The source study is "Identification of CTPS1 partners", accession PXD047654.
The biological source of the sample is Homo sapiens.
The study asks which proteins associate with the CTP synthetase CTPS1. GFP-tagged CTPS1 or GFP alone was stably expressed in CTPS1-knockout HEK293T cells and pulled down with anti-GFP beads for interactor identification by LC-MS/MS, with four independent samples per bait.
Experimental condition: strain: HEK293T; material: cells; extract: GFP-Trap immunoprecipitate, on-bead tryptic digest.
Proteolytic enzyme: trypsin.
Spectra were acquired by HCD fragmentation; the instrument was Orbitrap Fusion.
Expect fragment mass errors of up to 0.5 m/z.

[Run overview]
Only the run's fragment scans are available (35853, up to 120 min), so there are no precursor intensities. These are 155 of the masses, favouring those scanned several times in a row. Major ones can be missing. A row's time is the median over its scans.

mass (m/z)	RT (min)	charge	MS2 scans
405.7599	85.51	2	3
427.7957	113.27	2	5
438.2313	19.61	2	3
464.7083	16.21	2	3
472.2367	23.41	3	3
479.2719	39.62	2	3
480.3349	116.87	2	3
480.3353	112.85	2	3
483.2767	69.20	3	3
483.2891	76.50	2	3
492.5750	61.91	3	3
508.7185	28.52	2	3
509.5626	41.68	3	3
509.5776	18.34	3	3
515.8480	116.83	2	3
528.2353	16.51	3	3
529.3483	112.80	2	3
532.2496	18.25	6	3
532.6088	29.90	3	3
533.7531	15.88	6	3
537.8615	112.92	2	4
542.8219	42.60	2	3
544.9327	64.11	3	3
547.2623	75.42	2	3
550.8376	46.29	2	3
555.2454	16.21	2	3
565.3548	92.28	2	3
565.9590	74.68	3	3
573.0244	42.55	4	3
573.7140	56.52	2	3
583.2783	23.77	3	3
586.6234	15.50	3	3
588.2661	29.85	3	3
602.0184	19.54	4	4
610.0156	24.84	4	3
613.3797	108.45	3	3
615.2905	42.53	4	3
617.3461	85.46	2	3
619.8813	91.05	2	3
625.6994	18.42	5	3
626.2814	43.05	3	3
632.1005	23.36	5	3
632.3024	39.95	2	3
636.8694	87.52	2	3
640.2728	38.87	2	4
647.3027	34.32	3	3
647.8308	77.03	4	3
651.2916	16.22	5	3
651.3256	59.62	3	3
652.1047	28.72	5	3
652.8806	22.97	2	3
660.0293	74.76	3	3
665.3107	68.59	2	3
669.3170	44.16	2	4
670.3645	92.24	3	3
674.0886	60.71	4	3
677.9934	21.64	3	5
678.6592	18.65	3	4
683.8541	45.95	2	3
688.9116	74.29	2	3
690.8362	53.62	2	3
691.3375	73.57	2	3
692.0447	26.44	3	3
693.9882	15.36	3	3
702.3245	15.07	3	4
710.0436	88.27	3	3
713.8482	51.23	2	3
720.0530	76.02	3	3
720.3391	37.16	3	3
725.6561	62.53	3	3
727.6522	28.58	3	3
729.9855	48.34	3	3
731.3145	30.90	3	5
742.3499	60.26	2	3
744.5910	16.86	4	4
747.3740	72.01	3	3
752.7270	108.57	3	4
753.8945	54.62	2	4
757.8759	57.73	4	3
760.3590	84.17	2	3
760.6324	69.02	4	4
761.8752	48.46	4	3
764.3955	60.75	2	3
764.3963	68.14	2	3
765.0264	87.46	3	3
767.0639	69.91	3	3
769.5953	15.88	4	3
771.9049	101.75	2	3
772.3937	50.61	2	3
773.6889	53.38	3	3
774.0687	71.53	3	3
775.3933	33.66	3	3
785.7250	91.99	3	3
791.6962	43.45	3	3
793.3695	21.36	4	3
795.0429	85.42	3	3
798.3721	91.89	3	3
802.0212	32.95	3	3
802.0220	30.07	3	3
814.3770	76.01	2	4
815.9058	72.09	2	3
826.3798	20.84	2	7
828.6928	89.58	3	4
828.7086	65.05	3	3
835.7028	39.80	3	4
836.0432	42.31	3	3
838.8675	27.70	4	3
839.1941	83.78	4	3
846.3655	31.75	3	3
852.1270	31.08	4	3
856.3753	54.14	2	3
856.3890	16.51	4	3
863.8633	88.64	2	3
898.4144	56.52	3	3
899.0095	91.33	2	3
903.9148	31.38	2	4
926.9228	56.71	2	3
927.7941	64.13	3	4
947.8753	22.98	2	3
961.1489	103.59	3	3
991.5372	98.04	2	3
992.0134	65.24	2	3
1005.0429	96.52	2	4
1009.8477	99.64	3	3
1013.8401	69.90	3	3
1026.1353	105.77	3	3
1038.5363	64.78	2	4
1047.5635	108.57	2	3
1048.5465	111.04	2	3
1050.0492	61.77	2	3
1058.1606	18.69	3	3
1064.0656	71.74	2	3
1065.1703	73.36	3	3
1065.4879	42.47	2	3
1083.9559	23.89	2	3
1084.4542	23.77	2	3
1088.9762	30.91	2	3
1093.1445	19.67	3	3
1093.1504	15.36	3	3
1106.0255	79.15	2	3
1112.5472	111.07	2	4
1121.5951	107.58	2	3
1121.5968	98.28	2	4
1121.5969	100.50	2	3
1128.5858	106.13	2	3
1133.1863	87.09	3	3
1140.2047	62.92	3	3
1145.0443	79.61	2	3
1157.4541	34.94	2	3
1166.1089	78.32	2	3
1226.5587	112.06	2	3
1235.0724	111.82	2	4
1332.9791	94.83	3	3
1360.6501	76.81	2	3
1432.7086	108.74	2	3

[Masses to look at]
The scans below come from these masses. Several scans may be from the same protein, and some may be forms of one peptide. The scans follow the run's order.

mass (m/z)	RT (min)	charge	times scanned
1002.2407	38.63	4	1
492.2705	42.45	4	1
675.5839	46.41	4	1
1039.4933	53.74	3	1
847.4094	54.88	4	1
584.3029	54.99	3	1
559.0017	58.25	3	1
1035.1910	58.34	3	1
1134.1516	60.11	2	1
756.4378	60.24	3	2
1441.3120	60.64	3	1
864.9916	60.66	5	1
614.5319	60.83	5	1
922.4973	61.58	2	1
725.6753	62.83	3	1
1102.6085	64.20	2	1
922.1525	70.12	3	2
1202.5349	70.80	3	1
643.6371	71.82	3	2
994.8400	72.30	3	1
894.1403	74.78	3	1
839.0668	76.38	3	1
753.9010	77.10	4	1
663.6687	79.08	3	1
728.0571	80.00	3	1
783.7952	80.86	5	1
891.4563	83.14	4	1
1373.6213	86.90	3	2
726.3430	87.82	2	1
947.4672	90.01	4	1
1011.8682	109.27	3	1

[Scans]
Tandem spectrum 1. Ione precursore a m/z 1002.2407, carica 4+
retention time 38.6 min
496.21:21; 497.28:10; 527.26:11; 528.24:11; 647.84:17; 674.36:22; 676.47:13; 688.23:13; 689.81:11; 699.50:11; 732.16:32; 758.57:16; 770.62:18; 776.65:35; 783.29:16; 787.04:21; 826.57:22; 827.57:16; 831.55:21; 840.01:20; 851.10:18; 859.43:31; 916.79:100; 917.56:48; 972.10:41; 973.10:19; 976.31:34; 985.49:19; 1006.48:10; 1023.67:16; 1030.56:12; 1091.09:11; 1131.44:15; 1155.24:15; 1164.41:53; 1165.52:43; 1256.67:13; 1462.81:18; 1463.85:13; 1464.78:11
Labelled peaks:
| m/z | ion |
|---|---|
| 527.26 | b5 |
| 674.36 | b6 |
| 732.16 | y13 2+ |
| 776.65 | y22 3+ |
| 826.57 | y7 |
| 840.01 | b18 2+ |
| 859.43 | b8 |
| 916.79 | b20 2+ or y17 2+ |
| 985.49 | b10-H2O |
| 1023.67 | b22 2+ |
| 1131.44 | b12 |
| 1155.24 | y22-H2O 2+ |
| 1164.41 | y22 2+ |
| 1462.81 | y13 |
| 1463.85 | y13 13C |
Proposed peptide: NRNAAFGQSGGAGSDSNSPGNVQPNSAPSVESHPVLEKLK selected as M+1, doubtful / NRNAAFGQSGGAGSDSNSPGNVQPN[+0.9840]SAPSVESHPVLEKLK, doubtful / NRNAAFGQSGGAGSDSNSPGNVQ[+0.9840]PNSAPSVESHPVLEKLK, doubtful / NRNAAFGQSGGAGSDSNSPGN[+0.9840]VQPNSAPSVESHPVLEKLK, doubtful
Protein: YTH domain-containing family protein 1 (YTHDF1, Q9BYJ9), if the peptide is right

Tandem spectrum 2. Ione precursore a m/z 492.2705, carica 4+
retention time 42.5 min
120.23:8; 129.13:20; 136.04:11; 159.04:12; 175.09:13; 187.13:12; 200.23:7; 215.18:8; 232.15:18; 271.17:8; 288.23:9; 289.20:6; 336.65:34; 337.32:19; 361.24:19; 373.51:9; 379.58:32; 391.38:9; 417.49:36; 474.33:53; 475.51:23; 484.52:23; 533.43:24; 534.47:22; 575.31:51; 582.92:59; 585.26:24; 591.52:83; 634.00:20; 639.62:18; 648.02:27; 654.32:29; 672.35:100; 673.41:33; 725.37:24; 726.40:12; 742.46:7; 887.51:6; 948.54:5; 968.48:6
Labelled peaks:
| m/z | ion |
|---|---|
| 120.23 | immonium F |
| 136.04 | b2 2+ |
| 175.09 | y1 |
| 215.18 | y2-NH3 |
| 232.15 | y2 |
| 271.17 | b2 |
| 288.23 | y5 2+ |
| 336.65 | y6 2+ |
| 361.24 | y3 |
| 474.33 | y4 |
| 575.31 | y5 |
| 591.52 | b10 2+ |
| 648.02 | b11 2+ |
| 654.32 | y6-H2O |
| 672.35 | y6 |
| 673.41 | y6 13C |
| 725.37 | b6 |
| 726.40 | b6 13C |
| 887.51 | b16-H2O 2+ |
| 968.48 | b8 |
Proposed peptide: NRHFGLKDVNIPTLEGR, confident
Protein: Disks large-associated protein 5 (DLGAP5, Q15398)

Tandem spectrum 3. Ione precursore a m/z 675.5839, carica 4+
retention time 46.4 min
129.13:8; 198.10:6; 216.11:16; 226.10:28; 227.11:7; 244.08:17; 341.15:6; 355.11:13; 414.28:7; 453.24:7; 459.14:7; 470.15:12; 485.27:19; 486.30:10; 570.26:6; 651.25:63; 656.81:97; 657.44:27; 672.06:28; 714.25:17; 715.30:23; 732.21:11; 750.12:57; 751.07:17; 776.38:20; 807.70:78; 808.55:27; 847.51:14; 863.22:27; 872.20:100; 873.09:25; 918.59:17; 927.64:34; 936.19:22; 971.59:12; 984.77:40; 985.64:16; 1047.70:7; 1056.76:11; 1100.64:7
Labelled peaks:
| m/z | ion |
|---|---|
| 129.13 | y1-H2O |
| 216.11 | a2 |
| 226.10 | b2-H2O |
| 244.08 | b2 |
| 341.15 | b3-NH3 |
| 459.14 | b4 |
| 570.26 | b5-H2O |
| 656.81 | y17 3+ |
| 672.06 | y11 2+ |
| 714.25 | b7-H2O |
| 715.30 | b7-NH3 |
| 732.21 | b7 |
| 750.12 | y13 2+ |
| 807.70 | y14 2+ |
| 872.20 | y15 2+ |
| 936.19 | y16 2+ |
| 971.59 | y8 |
| 984.77 | y17 2+ |
| 1047.70 | y19-H2O 2+ |
| 1056.76 | y19 2+ |
| 1100.64 | y9 |
Proposed peptide: NENTEGSPQEDGVELEGLKQRLEK, confident
Protein: DNA topoisomerase 2-alpha (TOP2A, P11388)

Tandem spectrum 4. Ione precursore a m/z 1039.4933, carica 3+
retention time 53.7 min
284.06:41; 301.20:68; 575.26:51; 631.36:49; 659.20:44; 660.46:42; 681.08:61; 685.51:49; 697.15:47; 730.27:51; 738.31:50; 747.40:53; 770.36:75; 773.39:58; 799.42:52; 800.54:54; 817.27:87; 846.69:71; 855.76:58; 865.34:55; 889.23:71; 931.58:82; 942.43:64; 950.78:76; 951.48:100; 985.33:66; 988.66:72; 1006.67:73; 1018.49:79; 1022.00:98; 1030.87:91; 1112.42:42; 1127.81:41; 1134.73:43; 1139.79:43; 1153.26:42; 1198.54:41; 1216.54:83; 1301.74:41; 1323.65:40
Labelled peaks:
| m/z | ion |
|---|---|
| 301.20 | b2 |
| 659.20 | b6 |
| 730.27 | b7 |
| 817.27 | b8 |
| 950.78 | y16 2+ |
| 985.33 | y27 3+ |
| 1216.54 | b12 |
Proposed peptide: YHGDSVASLGTQPDLGSALYQENYKQM[+15.9949]K, tentative
Protein: Methylcrotonoyl-CoA carboxylase beta chain, mitochondrial (MCCC2, Q9HCC0), if the peptide is right

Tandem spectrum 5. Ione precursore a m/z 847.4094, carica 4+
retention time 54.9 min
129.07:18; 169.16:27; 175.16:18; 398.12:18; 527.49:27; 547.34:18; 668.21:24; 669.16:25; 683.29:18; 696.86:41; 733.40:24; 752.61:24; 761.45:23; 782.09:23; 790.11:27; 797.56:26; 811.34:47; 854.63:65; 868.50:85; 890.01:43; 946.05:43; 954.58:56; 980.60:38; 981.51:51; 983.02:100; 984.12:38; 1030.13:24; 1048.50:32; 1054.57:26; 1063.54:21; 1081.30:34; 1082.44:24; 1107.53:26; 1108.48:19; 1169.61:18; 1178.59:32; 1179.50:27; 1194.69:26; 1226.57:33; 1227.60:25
Labelled peaks:
| m/z | ion |
|---|---|
| 175.16 | y1 |
| 668.21 | b6 |
| 696.86 | b14 2+ |
| 761.45 | b15 2+ |
| 790.11 | b16 2+ |
| 811.34 | y7 |
| 854.63 | b17 2+ |
| 868.50 | y8 |
| 890.01 | b18 2+ |
| 954.58 | b19 2+ |
| 981.51 | y9 |
| 983.02 | b20 2+ |
| 1081.30 | b22 2+ |
| 1169.61 | y11 |
| 1194.69 | b25-H2O 2+ |
| 1226.57 | y12 |
| 1227.60 | y12 13C |
Proposed peptide: SHSLSRPGPTEGDAEGEAEGPVGSTLGSYATLTR, fairly confident
Protein: Caskin-2 (CASKIN2, Q8WXE0)

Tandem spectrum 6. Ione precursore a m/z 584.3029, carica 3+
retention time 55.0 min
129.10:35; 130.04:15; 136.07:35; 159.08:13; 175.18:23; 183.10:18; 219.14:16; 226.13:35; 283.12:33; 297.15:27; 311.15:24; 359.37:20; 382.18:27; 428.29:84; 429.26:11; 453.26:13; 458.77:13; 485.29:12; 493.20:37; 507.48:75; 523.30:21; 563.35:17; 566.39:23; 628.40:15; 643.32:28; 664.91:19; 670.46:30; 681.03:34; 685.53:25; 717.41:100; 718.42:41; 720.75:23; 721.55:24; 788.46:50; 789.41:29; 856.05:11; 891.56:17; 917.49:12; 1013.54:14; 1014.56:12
Labelled peaks:
| m/z | ion |
|---|---|
| 136.07 | immonium Y |
| 175.18 | y1 |
| 283.12 | a2 |
| 311.15 | b2 |
| 359.37 | y7 2+ |
| 382.18 | b3 |
| 453.26 | b4 |
| 458.77 | y9 2+ |
| 507.48 | y10 2+ |
| 563.35 | y5 |
| 566.39 | b5 or b11 2+ |
| 685.53 | y14 2+ |
| 717.41 | y7 |
| 718.42 | y7 13C |
| 720.75 | y15 2+ |
| 788.46 | y8 |
| 789.41 | y8 13C |
| 1013.54 | y10 |
Proposed peptide: M[+15.9949]YAALGDPKAPGLGAFR, confident
Protein: DNA-dependent protein kinase catalytic subunit (PRKDC, P78527)

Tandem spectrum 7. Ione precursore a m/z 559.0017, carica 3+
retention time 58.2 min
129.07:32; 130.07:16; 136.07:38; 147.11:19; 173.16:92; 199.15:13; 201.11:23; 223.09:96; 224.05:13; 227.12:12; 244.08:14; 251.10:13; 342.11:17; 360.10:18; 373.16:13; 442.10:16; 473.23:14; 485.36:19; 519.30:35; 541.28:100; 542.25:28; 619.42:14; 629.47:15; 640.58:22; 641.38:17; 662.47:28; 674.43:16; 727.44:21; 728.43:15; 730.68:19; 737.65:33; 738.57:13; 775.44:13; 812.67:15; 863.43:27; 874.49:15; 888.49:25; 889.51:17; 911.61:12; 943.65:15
Labelled peaks:
| m/z | ion |
|---|---|
| 129.07 | y1-H2O |
| 147.11 | y1 |
| 173.16 | a2 |
| 201.11 | b2 |
| 541.28 | b5 |
| 542.25 | b5 13C |
| 674.43 | y6-H2O |
| 737.65 | y13 2+ |
Proposed peptide: EAVQIKSQVPHIVVK, tentative / VVPRPGAPLVTKESPK, doubtful
Another sequence also explains some of the peaks.
Protein: Mediator of RNA polymerase II transcription subunit 17 (MED17, Q9NVC6), if the peptide is right

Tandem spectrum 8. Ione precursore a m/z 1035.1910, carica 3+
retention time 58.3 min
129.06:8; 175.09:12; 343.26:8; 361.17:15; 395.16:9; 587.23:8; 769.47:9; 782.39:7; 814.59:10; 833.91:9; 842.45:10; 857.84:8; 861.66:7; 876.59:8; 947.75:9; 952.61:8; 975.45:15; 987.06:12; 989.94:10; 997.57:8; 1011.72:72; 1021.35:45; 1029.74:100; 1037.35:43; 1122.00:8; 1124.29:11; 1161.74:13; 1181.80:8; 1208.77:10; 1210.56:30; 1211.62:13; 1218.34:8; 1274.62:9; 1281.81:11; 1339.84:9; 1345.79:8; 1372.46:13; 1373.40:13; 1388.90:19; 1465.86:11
Labelled peaks:
| m/z | ion |
|---|---|
| 175.09 | y1 |
| 343.26 | y3-H2O |
| 361.17 | y3 |
| 587.23 | y5 |
| 769.47 | b14 2+ |
| 782.39 | b7 |
| 861.66 | y15 2+ |
| 876.59 | b16 2+ |
| 947.75 | y17 2+ |
| 997.57 | y27 3+ |
| 1011.72 | y18 2+ |
| 1161.74 | y21 2+ |
| 1208.77 | b22 2+ |
| 1210.56 | b11 |
| 1211.62 | b11 13C |
| 1218.34 | y22 2+ |
| 1274.62 | y23 2+ |
| 1372.46 | b25 2+ |
| 1388.90 | y25 2+ |
Proposed peptide: NGRVEIIANDQGNRITPSYVAFTPEGER, fairly confident
Protein: Endoplasmic reticulum chaperone BiP (HSPA5, P11021)

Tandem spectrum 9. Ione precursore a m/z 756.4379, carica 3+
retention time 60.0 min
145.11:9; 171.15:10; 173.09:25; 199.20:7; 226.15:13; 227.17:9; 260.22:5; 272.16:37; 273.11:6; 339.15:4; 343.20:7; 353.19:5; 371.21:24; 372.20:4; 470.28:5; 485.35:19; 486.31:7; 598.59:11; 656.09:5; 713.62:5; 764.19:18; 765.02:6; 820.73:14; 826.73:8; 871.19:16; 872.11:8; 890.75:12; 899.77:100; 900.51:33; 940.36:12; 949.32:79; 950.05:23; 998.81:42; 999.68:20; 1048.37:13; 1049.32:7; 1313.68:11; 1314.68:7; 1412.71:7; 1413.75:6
Labelled peaks:
| m/z | ion |
|---|---|
| 145.11 | a2 |
| 173.09 | b2 |
| 260.22 | y2 |
| 272.16 | b3 |
| 343.20 | a4 |
| 353.19 | b4-H2O |
| 371.21 | b4 |
| 372.20 | b4 13C |
| 470.28 | b5 |
| 485.35 | y4 |
| 486.31 | y4 13C |
| 598.59 | y10 2+ |
| 764.19 | y13 2+ |
| 820.73 | y14 2+ |
| 871.19 | y15 2+ |
| 890.75 | y16-H2O 2+ |
| 899.77 | y16 2+ |
| 949.32 | y17 2+ |
| 998.81 | y18 2+ |
| 1048.37 | y19 2+ |
Proposed peptide: TAVVVGTITDDVRVQEVPKLK, confident
Protein: Large ribosomal subunit protein eL18 (RPL18, Q07020)

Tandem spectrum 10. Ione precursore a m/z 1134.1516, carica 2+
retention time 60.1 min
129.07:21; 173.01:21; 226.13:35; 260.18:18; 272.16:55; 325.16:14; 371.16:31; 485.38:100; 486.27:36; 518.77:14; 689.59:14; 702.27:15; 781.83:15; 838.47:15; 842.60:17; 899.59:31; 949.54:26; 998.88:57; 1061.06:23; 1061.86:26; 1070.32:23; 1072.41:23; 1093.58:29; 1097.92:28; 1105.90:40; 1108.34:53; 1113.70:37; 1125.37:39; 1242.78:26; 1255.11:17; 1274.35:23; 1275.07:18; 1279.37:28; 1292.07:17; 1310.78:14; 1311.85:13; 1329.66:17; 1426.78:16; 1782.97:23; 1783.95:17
Same neutral mass as scan 9, at another charge and at about the same time. The peaks in common include scan 9's b2, b3, b4, y2, y4, y16 2+, y17 2+ and y18 2+.
Labelled peaks:
| m/z | ion |
|---|---|
| 129.07 | y1-H2O |
| 173.01 | b2 |
| 260.18 | y2 |
| 272.16 | b3 |
| 371.16 | b4 |
| 485.38 | y4 |
| 486.27 | y4 13C |
| 842.60 | b9 or b16 2+ |
| 899.59 | y16 2+ |
| 949.54 | y17 2+ |
| 998.88 | y18 2+ |
| 1061.06 | b20 2+ |
| 1072.41 | b11 |
| 1125.37 | p-H2O 2+ |
| 1310.78 | y11 |
| 1311.85 | y11 13C |
| 1426.78 | b14 |
| 1782.97 | b17 |
| 1783.95 | b17 13C |
Proposed peptide: TAVVVGTITDDVRVQEVPKLK, confident
Protein: Large ribosomal subunit protein eL18 (RPL18, Q07020)

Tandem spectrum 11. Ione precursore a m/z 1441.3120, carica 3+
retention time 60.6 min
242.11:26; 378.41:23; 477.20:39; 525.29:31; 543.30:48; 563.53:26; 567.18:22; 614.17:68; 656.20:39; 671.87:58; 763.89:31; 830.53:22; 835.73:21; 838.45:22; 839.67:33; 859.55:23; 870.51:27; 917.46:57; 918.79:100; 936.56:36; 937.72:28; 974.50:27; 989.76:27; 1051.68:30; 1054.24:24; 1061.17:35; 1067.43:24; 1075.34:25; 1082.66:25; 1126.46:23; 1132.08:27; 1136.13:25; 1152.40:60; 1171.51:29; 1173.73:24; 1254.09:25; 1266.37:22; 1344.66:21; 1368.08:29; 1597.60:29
Labelled peaks:
| m/z | ion |
|---|---|
| 477.20 | y4 |
| 543.30 | b6-H2O |
| 563.53 | y10 2+ |
| 614.17 | y5 |
| 656.20 | b7-H2O |
| 830.53 | b16-H2O 2+ |
| 838.45 | y7 |
| 839.67 | b16 2+ |
| 917.46 | b9 |
| 936.56 | y17 2+ |
| 1054.24 | y9 |
| 1067.43 | b20 2+ |
| 1136.13 | y31 3+ |
| 1152.40 | y21 2+ |
| 1173.73 | b22-H2O 2+ |
| 1266.37 | y23 2+ |
| 1597.60 | y29 2+ |
Proposed peptide: SSISSVLKDPDSNPYSLLDN[+0.9840]TESDQTADTDASESHHSTNR, doubtful / SSISSVLKDPDSNPYSLLDNTESDQ[+0.9840]TADTDASESHHSTNR, doubtful
The peaks do not settle the modification site.
Protein: RNA-binding protein FXR1 (FXR1, P51114), if the peptide is right

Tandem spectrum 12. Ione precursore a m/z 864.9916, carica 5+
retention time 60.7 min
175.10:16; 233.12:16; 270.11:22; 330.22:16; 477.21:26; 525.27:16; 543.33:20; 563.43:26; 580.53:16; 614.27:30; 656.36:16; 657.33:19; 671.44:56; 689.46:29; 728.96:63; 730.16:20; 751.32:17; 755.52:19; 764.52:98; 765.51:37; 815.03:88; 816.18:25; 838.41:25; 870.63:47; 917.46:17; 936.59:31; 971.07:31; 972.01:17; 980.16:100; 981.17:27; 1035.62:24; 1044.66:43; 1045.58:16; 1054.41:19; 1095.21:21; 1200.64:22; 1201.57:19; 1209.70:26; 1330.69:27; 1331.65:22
Labelled peaks:
| m/z | ion |
|---|---|
| 175.10 | y1 or b2 |
| 270.11 | b3-H2O |
| 477.21 | y4 |
| 543.33 | b6-H2O |
| 563.43 | y10 2+ |
| 614.27 | y5 |
| 656.36 | b7-H2O |
| 671.44 | y12 2+ |
| 728.96 | y13 2+ |
| 751.32 | y6 |
| 764.52 | y14 2+ |
| 815.03 | y15 2+ |
| 838.41 | y7 |
| 917.46 | b9 |
| 936.59 | y17 2+ |
| 980.16 | y18 2+ |
| 1044.66 | y19 2+ |
| 1054.41 | y9 |
| 1095.21 | y20 2+ |
| 1200.64 | y22-H2O 2+ |
| 1209.70 | y22 2+ |
| 1330.69 | b13 |
| 1331.65 | b13 13C |
Proposed peptide: SSISSVLKDPDSNPYSLLDNTESDQTADTDASESHHSTNR, fairly confident
Protein: RNA-binding protein FXR1 (FXR1, P51114)

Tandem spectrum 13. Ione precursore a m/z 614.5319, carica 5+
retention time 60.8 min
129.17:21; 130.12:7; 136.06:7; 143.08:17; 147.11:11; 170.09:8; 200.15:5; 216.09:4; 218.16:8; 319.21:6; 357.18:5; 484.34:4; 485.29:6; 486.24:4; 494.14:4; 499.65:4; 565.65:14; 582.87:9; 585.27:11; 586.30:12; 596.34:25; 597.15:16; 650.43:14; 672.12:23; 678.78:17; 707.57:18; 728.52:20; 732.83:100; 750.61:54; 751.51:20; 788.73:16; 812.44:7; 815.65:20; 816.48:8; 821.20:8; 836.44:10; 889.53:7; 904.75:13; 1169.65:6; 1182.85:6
Labelled peaks:
| m/z | ion |
|---|---|
| 129.17 | y1-H2O |
| 143.08 | b2 |
| 147.11 | y1 |
| 200.15 | y2-H2O |
| 218.16 | y2 |
| 319.21 | y3 |
| 672.12 | y12 2+ |
| 707.57 | y13 2+ |
| 750.61 | y14 2+ |
| 815.65 | y15 2+ |
| 836.44 | b23 3+ |
| 904.75 | y24 3+ |
| 1182.85 | b11 |
Proposed peptide: AASQDHVRGFLEKESAIVSRPLNPFTAK, confident
Protein: Nitric oxide synthase-interacting protein (NOSIP, Q9Y314)

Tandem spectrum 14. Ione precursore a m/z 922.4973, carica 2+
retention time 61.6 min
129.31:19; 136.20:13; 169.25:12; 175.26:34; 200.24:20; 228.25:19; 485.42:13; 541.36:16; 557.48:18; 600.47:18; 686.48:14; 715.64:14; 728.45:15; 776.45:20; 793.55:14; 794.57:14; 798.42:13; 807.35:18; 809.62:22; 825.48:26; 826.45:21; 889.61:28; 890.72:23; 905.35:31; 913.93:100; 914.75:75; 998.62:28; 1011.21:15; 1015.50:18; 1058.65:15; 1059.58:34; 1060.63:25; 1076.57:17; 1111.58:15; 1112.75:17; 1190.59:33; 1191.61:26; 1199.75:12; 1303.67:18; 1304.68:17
Labelled peaks:
| m/z | ion |
|---|---|
| 175.26 | y1 |
| 200.24 | a2 |
| 228.25 | b2 |
| 557.48 | y4 |
| 600.47 | y10 2+ |
| 686.48 | y5 |
| 798.42 | y6-NH3 |
| 913.93 | p-H2O 2+ |
| 998.62 | y8-NH3 |
| 1015.50 | y8 |
| 1199.75 | y10 |
Proposed peptide: NLSSNEAISLEEIRIR, fairly confident
Protein: DNA-dependent protein kinase catalytic subunit (PRKDC, P78527)

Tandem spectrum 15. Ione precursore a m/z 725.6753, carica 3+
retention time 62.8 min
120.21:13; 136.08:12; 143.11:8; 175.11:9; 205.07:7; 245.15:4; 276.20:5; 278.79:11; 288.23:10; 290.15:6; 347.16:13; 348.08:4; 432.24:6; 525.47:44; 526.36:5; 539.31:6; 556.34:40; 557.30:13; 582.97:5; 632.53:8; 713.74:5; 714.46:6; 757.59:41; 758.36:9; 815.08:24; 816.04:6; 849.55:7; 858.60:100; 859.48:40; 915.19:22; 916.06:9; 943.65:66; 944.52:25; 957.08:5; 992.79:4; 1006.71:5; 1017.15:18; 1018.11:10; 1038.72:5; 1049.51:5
Labelled peaks:
| m/z | ion |
|---|---|
| 120.21 | immonium F |
| 136.08 | immonium Y |
| 143.11 | b2 |
| 175.11 | y1 |
| 278.79 | y4 2+ |
| 290.15 | b3 |
| 347.16 | b4 |
| 432.24 | a5 |
| 525.47 | y9 2+ |
| 539.31 | y4-NH3 |
| 556.34 | y4 |
| 557.30 | y4 13C |
| 582.97 | y10 2+ |
| 632.53 | y11 2+ |
| 713.74 | y12 2+ |
| 757.59 | y13 2+ |
| 815.08 | y14 2+ |
| 849.55 | y15-H2O 2+ |
| 858.60 | y15 2+ |
| 915.19 | y16 2+ |
| 943.65 | y17 2+ |
| 1017.15 | y18 2+ |
| 1049.51 | y9 |
Proposed peptide: AAFGISDSYVDGSSFDPQRR, confident
Protein: Serine/arginine repetitive matrix protein 2 (SRRM2, Q9UQ35)

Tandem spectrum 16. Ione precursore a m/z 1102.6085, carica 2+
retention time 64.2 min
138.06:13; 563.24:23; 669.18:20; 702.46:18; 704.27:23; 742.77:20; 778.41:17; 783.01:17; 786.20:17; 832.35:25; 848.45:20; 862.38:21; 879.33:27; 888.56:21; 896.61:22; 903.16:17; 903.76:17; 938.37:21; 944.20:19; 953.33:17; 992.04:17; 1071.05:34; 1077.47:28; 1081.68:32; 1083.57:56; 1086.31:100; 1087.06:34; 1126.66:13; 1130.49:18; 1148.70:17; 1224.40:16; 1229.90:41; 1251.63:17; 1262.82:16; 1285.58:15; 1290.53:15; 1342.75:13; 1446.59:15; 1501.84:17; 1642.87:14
Labelled peaks:
| m/z | ion |
|---|---|
| 563.24 | y5 |
| 704.27 | b6 |
| 862.38 | b8 |
| 879.33 | y16 2+ |
| 944.20 | y17 2+ |
| 1130.49 | y10 |
| 1342.75 | y12 |
Proposed peptide: GFLEKESAIVSRPLNPFTAK, fairly confident
Protein: Nitric oxide synthase-interacting protein (NOSIP, Q9Y314)

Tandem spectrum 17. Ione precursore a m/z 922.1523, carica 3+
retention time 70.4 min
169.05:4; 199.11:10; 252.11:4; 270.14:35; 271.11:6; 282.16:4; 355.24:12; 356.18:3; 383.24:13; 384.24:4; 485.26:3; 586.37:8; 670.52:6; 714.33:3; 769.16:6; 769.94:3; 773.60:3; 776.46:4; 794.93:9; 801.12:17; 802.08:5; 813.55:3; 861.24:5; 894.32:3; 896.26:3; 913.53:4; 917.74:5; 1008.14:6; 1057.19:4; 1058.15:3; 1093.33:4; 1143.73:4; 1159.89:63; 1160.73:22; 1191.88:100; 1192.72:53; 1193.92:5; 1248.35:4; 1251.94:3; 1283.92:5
Labelled peaks:
| m/z | ion |
|---|---|
| 199.11 | b2 |
| 252.11 | b3-H2O |
| 270.14 | b3 |
| 355.24 | a4 |
| 383.24 | b4 |
| 384.24 | b4 13C |
| 670.52 | y14-H2O 2+ |
| 801.12 | y16 2+ |
| 1057.19 | y21 2+ |
| 1159.89 | y12 or b24-NH3 2+ |
| 1191.88 | y24 2+ |
| 1248.35 | y25 2+ |
| 1283.92 | y26 2+ |
Proposed peptide: TPAIPTAVNLADSRTPAAAAAM[+15.9949]NLASPR, fairly confident
Protein: Serine/arginine repetitive matrix protein 2 (SRRM2, Q9UQ35)

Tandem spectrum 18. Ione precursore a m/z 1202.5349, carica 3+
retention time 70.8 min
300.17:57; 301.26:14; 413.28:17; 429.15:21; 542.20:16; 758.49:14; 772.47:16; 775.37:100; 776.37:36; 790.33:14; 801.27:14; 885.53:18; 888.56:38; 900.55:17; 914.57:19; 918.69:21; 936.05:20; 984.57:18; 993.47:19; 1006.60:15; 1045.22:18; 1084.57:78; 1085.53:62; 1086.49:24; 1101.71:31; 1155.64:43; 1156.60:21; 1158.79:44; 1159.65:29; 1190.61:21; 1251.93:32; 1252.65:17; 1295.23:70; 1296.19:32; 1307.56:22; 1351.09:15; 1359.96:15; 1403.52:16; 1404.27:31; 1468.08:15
Labelled peaks:
| m/z | ion |
|---|---|
| 300.17 | b3 |
| 413.28 | b4 |
| 542.20 | b5 |
| 775.37 | y7 |
| 776.37 | y7 13C |
| 888.56 | y8 |
| 900.55 | y16 2+ |
| 936.05 | y17 2+ |
| 1084.57 | y10 |
| 1085.53 | y10 13C |
| 1101.71 | y20 2+ |
| 1155.64 | y11 |
| 1156.60 | y11 13C |
| 1158.79 | y21 2+ |
| 1251.93 | y22 2+ |
| 1359.96 | b24 2+ or y24 2+ |
| 1403.52 | y25 2+ |
| 1468.08 | y26 2+ |
Proposed peptide: LADLEEESESWDN[+0.9840]SEAEEEEKAPVLPESTEGR, leaning / LADLEEESESWDNSEAEEEEKAPVLPESTEGR selected as M+1, doubtful
Deamidation and a 13C precursor both add about 1 Da.
Protein: Folliculin (FLCN, Q8NFG4), if the peptide is right

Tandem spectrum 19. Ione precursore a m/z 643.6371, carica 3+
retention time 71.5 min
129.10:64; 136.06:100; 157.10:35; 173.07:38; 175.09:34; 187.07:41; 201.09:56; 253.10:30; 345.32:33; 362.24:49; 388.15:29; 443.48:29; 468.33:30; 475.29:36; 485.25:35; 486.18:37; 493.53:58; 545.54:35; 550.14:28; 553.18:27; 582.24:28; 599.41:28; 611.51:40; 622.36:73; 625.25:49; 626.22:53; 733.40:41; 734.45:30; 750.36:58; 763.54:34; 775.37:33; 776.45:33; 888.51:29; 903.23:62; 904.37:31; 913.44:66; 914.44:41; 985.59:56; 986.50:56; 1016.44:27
Labelled peaks:
| m/z | ion |
|---|---|
| 129.10 | y1-H2O |
| 136.06 | immonium Y |
| 362.24 | y3 |
| 388.15 | b7 2+ |
| 443.48 | b8-H2O 2+ or b8-NH3 2+ |
| 475.29 | y4 |
| 553.18 | b5-H2O |
| 622.36 | y5 |
| 750.36 | y6 |
| 775.37 | b7 or b13-H2O 2+ |
| 903.23 | b8 |
| 904.37 | b8 13C |
| 913.44 | y7 |
| 914.44 | y7 13C |
| 1016.44 | b9 |
Proposed peptide: GNHM[+15.9949]DFGQLYQFLNTK, fairly confident
Protein: RWD domain-containing protein 2B (RWDD2B, P57060)

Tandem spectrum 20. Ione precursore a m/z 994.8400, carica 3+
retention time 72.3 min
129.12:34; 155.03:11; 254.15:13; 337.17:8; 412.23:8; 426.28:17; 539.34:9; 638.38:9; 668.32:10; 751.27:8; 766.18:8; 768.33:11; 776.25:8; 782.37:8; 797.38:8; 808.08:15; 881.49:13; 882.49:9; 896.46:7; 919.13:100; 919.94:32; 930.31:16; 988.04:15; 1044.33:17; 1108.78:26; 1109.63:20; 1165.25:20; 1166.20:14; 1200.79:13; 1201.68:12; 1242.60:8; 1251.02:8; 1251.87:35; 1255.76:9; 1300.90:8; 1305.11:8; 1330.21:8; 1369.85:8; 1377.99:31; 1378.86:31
Labelled peaks:
| m/z | ion |
|---|---|
| 129.12 | y1-H2O |
| 539.34 | y15 3+ |
| 776.25 | y8 |
| 808.08 | y15 2+ |
| 919.13 | y26 3+ |
| 930.31 | y17 2+ |
| 1044.33 | y19 2+ |
| 1108.78 | y20 2+ |
| 1165.25 | y21 2+ |
| 1200.79 | y22 2+ |
| 1251.02 | y23 2+ |
| 1300.90 | y24 2+ |
| 1377.99 | y26 2+ |
Proposed peptide: KVPGVTAIELDEDTGTFRIYGESADAVK selected as M+1, doubtful
Protein: RNA-binding protein FXR1 (FXR1, P51114), if the peptide is right

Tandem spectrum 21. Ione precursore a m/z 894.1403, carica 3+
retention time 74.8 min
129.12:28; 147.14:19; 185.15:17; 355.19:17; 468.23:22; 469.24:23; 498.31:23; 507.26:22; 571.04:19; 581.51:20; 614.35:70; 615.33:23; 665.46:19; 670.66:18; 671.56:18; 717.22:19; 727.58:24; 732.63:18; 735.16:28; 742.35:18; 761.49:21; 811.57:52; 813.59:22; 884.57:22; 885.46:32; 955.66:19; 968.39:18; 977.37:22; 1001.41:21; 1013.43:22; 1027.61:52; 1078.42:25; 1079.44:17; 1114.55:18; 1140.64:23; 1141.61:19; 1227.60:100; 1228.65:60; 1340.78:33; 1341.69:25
Labelled peaks:
| m/z | ion |
|---|---|
| 129.12 | a1 or y1-H2O |
| 147.14 | y1 |
| 355.19 | a3 |
| 469.24 | y4-H2O |
| 507.26 | b8 2+ |
| 571.04 | y10 2+ |
| 614.35 | y11 2+ or b10 2+ |
| 670.66 | b11 2+ or y12 2+ |
| 727.58 | y13 2+ or b12 2+ |
| 811.57 | y7 |
| 884.57 | b7 |
| 1013.43 | b8 |
| 1027.61 | y9 |
| 1140.64 | y10 |
| 1141.61 | y10 13C |
| 1227.60 | b10 or y11 |
| 1340.78 | y12 |
| 1341.69 | y12 13C |
Proposed peptide: REPENEEEVDILSLSEPVKINIK, fairly confident
Protein: YEATS domain-containing protein 2 (YEATS2, Q9ULM3)

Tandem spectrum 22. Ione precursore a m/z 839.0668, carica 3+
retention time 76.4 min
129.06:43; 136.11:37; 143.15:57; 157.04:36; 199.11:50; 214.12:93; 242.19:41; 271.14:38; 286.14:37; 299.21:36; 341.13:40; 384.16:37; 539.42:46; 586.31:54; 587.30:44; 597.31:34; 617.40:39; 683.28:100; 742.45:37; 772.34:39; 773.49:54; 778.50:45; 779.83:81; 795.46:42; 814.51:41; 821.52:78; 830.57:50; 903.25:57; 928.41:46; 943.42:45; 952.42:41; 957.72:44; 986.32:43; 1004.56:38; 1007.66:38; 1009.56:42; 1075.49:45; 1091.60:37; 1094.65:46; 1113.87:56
Labelled peaks:
| m/z | ion |
|---|---|
| 129.06 | a1 |
| 136.11 | b3 2+ |
| 157.04 | y1-H2O |
| 214.12 | b2 |
| 271.14 | b3 |
| 384.16 | y3-H2O |
| 773.49 | y18 2+ |
| 779.83 | b23 2+ |
| 1094.65 | y28 2+ |
Proposed peptide: RGGGAAGAGGGGSGAGGGSGGSGGRGTGQLNR, fairly confident
Protein: Kelch domain-containing protein 10 (KLHDC10, Q6PID8)

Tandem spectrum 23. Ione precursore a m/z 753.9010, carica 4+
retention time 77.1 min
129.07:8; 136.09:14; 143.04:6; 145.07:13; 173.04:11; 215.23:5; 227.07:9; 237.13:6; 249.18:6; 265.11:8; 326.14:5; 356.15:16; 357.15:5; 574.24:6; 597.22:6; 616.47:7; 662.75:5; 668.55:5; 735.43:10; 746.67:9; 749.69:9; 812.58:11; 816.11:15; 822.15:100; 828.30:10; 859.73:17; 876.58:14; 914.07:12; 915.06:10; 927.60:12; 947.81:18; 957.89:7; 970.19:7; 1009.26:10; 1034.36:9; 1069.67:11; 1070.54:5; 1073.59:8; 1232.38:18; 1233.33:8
Labelled peaks:
| m/z | ion |
|---|---|
| 129.07 | y1-H2O |
| 136.09 | immonium Y |
| 145.07 | a2 |
| 173.04 | b2 |
| 265.11 | y4 2+ |
| 616.47 | y5 |
| 662.75 | y11 2+ |
| 746.67 | y19 3+ |
| 749.69 | p-H2O 4+ |
| 822.15 | y21 3+ |
| 859.73 | y22 3+ |
| 914.07 | b16 2+ or y23 3+ |
| 927.60 | y8-H2O |
| 947.81 | y24 3+ |
| 970.19 | y16 2+ |
| 1034.36 | y17 2+ or b18 2+ |
| 1069.67 | y18 2+ |
| 1073.59 | y9 |
| 1232.38 | y21 2+ |
Proposed peptide: TATYLPEVAKEQGWDHIQTIDSLLRK, fairly confident
Protein: Nuclear protein AMMECR1 (AMMECR1, Q9Y4X0)

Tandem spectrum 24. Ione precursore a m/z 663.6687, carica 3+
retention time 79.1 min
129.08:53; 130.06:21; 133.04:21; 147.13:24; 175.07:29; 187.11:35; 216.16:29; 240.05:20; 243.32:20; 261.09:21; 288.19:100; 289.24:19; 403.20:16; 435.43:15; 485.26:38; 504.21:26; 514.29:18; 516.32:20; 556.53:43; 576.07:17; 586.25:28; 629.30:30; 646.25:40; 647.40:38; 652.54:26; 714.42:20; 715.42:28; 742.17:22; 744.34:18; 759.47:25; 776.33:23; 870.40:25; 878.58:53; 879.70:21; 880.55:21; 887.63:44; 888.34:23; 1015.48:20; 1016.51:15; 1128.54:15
Labelled peaks:
| m/z | ion |
|---|---|
| 175.07 | y1 |
| 216.16 | b2 |
| 288.19 | y2 |
| 403.20 | y3 |
| 516.32 | y4 |
| 629.30 | y5 |
| 715.42 | y11 2+ |
| 878.58 | y14-H2O 2+ |
| 887.63 | y14 2+ |
| 1015.48 | y8 |
| 1016.51 | y8 13C |
| 1128.54 | y9 |
Proposed peptide: SQQESWDLEEKLLDIR, confident
Protein: Centromere protein H (CENPH, Q9H3R5)

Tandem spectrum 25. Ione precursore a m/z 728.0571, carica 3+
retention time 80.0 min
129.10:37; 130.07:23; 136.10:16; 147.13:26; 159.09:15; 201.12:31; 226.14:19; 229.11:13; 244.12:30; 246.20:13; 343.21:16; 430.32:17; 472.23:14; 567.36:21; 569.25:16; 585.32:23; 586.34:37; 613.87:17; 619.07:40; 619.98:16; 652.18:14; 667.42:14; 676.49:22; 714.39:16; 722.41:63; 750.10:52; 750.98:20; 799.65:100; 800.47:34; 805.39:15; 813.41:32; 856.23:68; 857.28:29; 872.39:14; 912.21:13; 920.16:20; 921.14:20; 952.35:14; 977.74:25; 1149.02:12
Labelled peaks:
| m/z | ion |
|---|---|
| 129.10 | y1-H2O |
| 147.13 | y1 |
| 201.12 | a2 |
| 229.11 | b2 |
| 246.20 | y2 |
| 343.21 | y3 |
| 430.32 | y4 |
| 472.23 | b4 |
| 567.36 | b5-H2O |
| 585.32 | b5 |
| 613.87 | y16 3+ |
| 619.07 | y11 2+ |
| 652.18 | y17 3+ |
| 667.42 | b6-NH3 or y12-H2O 2+ |
| 722.41 | p-H2O 3+ |
| 750.10 | y13 2+ |
| 799.65 | y14 2+ |
| 813.41 | b7-H2O |
| 856.23 | y15 2+ |
| 920.16 | y16 2+ |
| 977.74 | y17 2+ |
Proposed peptide: EVDKIVFDAGFFRVESPVK, confident
Protein: Disks large-associated protein 5 (DLGAP5, Q15398)

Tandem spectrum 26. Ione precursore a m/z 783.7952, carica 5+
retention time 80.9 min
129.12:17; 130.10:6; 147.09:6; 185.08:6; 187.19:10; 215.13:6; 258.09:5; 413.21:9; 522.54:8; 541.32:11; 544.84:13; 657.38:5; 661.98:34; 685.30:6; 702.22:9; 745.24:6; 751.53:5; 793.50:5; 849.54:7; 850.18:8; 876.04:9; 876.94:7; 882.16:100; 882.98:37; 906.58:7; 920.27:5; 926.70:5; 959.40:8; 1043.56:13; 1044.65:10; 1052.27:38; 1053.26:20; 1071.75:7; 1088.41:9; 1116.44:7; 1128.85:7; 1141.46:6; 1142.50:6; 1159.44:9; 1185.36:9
Labelled peaks:
| m/z | ion |
|---|---|
| 129.12 | y1-H2O |
| 147.09 | y1 |
| 187.19 | a2 |
| 215.13 | b2 |
| 258.09 | y2-NH3 |
| 544.84 | b9 2+ |
| 702.22 | b6 |
| 793.50 | y6 |
| 849.54 | y22 3+ |
| 882.16 | y15 2+ or y23 3+ |
| 906.58 | y7 |
| 959.40 | b8 |
| 1043.56 | y8 |
| 1044.65 | y8 13C |
| 1052.27 | y18 2+ |
| 1088.41 | b9 |
| 1141.46 | b10-H2O |
| 1159.44 | b10 |
| 1185.36 | y31-H2O 3+ |
Proposed peptide: TLENDEEQEALPSLDKPGWYSQGNAVHLYELLKK, fairly confident
Protein: 5'-nucleotidase domain-containing protein 1 (NT5DC1, Q5TFE4)

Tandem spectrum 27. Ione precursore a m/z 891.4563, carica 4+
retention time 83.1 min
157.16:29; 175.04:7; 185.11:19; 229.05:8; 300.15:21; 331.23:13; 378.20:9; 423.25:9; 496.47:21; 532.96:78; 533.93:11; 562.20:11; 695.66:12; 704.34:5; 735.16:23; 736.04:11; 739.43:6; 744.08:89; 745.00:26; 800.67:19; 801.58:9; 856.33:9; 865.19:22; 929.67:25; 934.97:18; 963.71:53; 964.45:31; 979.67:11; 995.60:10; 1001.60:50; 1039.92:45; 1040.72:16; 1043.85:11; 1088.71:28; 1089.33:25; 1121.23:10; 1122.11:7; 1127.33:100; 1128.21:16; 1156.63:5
Labelled peaks:
| m/z | ion |
|---|---|
| 157.16 | a2 or y1-H2O |
| 175.04 | y1 |
| 185.11 | b2 |
| 300.15 | b3 |
| 331.23 | y2 |
| 532.96 | y9 2+ |
| 562.20 | b5 |
| 695.66 | y12 2+ |
| 744.08 | y13 2+ |
| 800.67 | y14 2+ |
| 865.19 | y15 2+ |
| 929.67 | y16 2+ |
| 963.71 | y25 3+ |
| 964.45 | a9 |
| 1001.60 | y26 3+ |
| 1039.92 | y27 3+ or b28 3+ |
| 1043.85 | y18 2+ |
| 1088.71 | y28 3+ |
| 1127.33 | y29 3+ or b20-H2O 2+ |
Proposed peptide: ALDFDISETRTEVEVEELPPIDHGIPITDRR, confident
Protein: Protein IMPACT (IMPACT, Q9P2X3)

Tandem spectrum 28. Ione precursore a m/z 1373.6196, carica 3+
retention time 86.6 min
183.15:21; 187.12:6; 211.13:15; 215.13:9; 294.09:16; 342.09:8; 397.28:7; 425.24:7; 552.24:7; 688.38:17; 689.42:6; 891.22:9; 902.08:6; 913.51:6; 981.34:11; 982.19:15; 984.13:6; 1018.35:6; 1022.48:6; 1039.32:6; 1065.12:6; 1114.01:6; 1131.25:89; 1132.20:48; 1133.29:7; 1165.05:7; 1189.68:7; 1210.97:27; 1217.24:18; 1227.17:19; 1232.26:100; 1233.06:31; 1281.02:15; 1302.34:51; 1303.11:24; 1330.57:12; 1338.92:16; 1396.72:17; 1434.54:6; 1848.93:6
Labelled peaks:
| m/z | ion |
|---|---|
| 187.12 | a2 |
| 215.13 | b2 |
| 294.09 | b3-H2O |
| 397.28 | a4 |
| 425.24 | b4 |
| 688.38 | y6 |
| 689.42 | y6 13C |
| 981.34 | y16 2+ |
| 1039.32 | y17 2+ |
| 1131.25 | y19 2+ |
| 1189.68 | y10 |
| 1217.24 | y21 2+ |
| 1232.26 | y32 3+ |
| 1302.34 | y34 3+ |
| 1338.92 | y23 2+ |
Proposed peptide: LTPLPEDNSM[+15.9949]NVDQDGDPSDRMEVQEQEEDISSLIR selected as M+1, leaning / LTPLPEDNSM[+15.9949]NVDQDGDPSDRMEVQ[+0.9840]EQEEDISSLIR, doubtful / LTPLPEDNSM[+15.9949]NVDQ[+0.9840]DGDPSDRMEVQEQEEDISSLIR, doubtful
Protein: DNA-dependent protein kinase catalytic subunit (PRKDC, P78527)

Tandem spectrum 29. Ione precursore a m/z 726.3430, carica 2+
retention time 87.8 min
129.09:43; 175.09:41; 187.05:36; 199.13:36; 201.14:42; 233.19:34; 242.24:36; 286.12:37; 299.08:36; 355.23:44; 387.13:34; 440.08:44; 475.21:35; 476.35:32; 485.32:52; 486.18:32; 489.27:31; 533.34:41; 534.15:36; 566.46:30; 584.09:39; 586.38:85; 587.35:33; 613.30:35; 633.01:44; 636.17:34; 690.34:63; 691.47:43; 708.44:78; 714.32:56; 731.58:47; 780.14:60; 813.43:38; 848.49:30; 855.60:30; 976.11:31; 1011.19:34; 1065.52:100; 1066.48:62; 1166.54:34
Labelled peaks:
| m/z | ion |
|---|---|
| 175.09 | y1 |
| 187.05 | b2 |
| 286.12 | b3 |
| 584.09 | y9 2+ |
| 586.38 | y5-H2O |
| 848.49 | b7 or y7-NH3 |
| 1166.54 | y9 |
Proposed peptide: EGVDWM[+15.9949]NKVMAR, fairly confident / EGVDWMNKVM[+15.9949]AR, doubtful
The peaks do not settle the modification site.
Protein: NADH dehydrogenase [ubiquinone] flavoprotein 1, mitochondrial (NDUFV1, P49821)

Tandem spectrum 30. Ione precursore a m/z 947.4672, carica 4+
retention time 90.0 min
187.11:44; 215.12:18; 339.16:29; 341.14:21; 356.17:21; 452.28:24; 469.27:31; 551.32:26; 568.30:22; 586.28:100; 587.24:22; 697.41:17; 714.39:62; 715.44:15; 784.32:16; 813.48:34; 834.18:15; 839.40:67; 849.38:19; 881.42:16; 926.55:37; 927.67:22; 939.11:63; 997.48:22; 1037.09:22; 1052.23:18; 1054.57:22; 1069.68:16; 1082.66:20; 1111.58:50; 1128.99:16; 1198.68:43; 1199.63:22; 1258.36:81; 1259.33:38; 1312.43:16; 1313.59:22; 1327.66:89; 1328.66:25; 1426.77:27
Labelled peaks:
| m/z | ion |
|---|---|
| 187.11 | a2 |
| 215.12 | b2 |
| 356.17 | y3-NH3 |
| 839.40 | y22 3+ |
| 997.48 | y8-NH3 |
| 1052.23 | y18 2+ |
| 1258.36 | y22 2+ |
Proposed peptide: TLENDEEQEALPSLDKPGWYSQGNAVHLYELLK, tentative
Protein: 5'-nucleotidase domain-containing protein 1 (NT5DC1, Q5TFE4), if the peptide is right

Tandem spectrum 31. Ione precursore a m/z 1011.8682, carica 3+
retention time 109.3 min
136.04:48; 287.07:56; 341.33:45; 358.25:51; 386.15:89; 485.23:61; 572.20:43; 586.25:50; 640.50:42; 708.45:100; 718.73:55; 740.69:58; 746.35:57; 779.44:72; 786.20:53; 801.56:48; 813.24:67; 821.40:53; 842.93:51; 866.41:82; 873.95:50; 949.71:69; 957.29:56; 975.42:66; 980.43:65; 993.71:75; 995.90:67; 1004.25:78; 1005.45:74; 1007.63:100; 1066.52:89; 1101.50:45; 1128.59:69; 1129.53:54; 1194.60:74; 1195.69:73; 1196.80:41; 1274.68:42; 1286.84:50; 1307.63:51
Labelled peaks:
| m/z | ion |
|---|---|
| 136.04 | immonium Y |
| 287.07 | b3 |
| 386.15 | b4 |
| 485.23 | b5 |
| 708.45 | y6 |
| 779.44 | y7 |
| 866.41 | y8 |
| 1066.52 | y10 |
| 1194.60 | y12 |
| 1274.68 | y24 2+ |
| 1307.63 | y13 |
Proposed peptide: DNGVVPVVKELM[+15.9949]GEEILGASLSAPLTSYK selected as M+1, fairly confident
Protein: Leucine--tRNA ligase, cytoplasmic (LARS1, Q9P2J5)

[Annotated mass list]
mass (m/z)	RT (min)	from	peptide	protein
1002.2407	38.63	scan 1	NRNAAFGQSGGAGSDSNSPGNVQPNSAPSVESHPVLEKLK selected as M+1 (only a guess)	YTHDF1, if the peptide is right
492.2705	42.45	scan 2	NRHFGLKDVNIPTLEGR	DLGAP5
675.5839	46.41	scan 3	NENTEGSPQEDGVELEGLKQRLEK	TOP2A
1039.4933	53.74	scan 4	YHGDSVASLGTQPDLGSALYQENYKQM[+15.9949]K (only a guess)	MCCC2, if the peptide is right
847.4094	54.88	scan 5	SHSLSRPGPTEGDAEGEAEGPVGSTLGSYATLTR	CASKIN2
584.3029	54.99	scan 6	M[+15.9949]YAALGDPKAPGLGAFR	PRKDC
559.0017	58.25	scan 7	EAVQIKSQVPHIVVK (only a guess)	MED17, if the peptide is right
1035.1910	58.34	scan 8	NGRVEIIANDQGNRITPSYVAFTPEGER	HSPA5
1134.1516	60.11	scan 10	TAVVVGTITDDVRVQEVPKLK	RPL18
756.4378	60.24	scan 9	TAVVVGTITDDVRVQEVPKLK	RPL18
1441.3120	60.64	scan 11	SSISSVLKDPDSNPYSLLDN[+0.9840]TESDQTADTDASESHHSTNR (only a guess)	FXR1, if the peptide is right
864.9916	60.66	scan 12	SSISSVLKDPDSNPYSLLDNTESDQTADTDASESHHSTNR	FXR1
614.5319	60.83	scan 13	AASQDHVRGFLEKESAIVSRPLNPFTAK	NOSIP
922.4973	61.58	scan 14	NLSSNEAISLEEIRIR	PRKDC
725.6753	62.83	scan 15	AAFGISDSYVDGSSFDPQRR	SRRM2
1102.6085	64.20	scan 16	GFLEKESAIVSRPLNPFTAK	NOSIP
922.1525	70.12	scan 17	TPAIPTAVNLADSRTPAAAAAM[+15.9949]NLASPR	SRRM2
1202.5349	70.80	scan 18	LADLEEESESWDN[+0.9840]SEAEEEEKAPVLPESTEGR (uncertain)	FLCN, if the peptide is right
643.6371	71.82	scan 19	GNHM[+15.9949]DFGQLYQFLNTK	RWDD2B
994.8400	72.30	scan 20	KVPGVTAIELDEDTGTFRIYGESADAVK selected as M+1 (only a guess)	FXR1, if the peptide is right
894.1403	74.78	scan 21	REPENEEEVDILSLSEPVKINIK	YEATS2
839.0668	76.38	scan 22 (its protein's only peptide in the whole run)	RGGGAAGAGGGGSGAGGGSGGSGGRGTGQLNR	KLHDC10 (rests on one peptide)
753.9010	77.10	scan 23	TATYLPEVAKEQGWDHIQTIDSLLRK	AMMECR1
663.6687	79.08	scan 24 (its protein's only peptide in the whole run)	SQQESWDLEEKLLDIR	CENPH (rests on one peptide)
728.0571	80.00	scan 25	EVDKIVFDAGFFRVESPVK	DLGAP5
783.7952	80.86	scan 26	TLENDEEQEALPSLDKPGWYSQGNAVHLYELLKK	NT5DC1
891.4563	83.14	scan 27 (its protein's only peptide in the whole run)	ALDFDISETRTEVEVEELPPIDHGIPITDRR	IMPACT (rests on one peptide)
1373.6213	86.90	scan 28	LTPLPEDNSM[+15.9949]NVDQDGDPSDRMEVQEQEEDISSLIR selected as M+1 (modification uncertain)	PRKDC
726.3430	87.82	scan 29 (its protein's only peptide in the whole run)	EGVDWM[+15.9949]NKVMAR (site uncertain)	NDUFV1 (rests on one peptide)
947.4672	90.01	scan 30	TLENDEEQEALPSLDKPGWYSQGNAVHLYELLK (uncertain)	NT5DC1, if the peptide is right
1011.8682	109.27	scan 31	DNGVVPVVKELM[+15.9949]GEEILGASLSAPLTSYK selected as M+1	LARS1

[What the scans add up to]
- Scans 2 and 25: 2 peptides of Disks large-associated protein 5 (DLGAP5, Q15398). These scans cover residues 42-58 and 603-621 of its 846 residues.
- Scans 6, 14 and 28: 3 peptides of DNA-dependent protein kinase catalytic subunit (PRKDC, P78527). These scans cover residues 839-854, 3197-3232 and 3613-3629 of its 4128 residues.
- Scans 13 and 16: 2 peptides of Nitric oxide synthase-interacting protein (NOSIP, Q9Y314). These scans cover residues 105-132 of its 301 residues.
- Scans 15 and 17: 2 peptides of Serine/arginine repetitive matrix protein 2 (SRRM2, Q9UQ35). These scans cover residues 137-156 and 2247-2274 of its 2752 residues.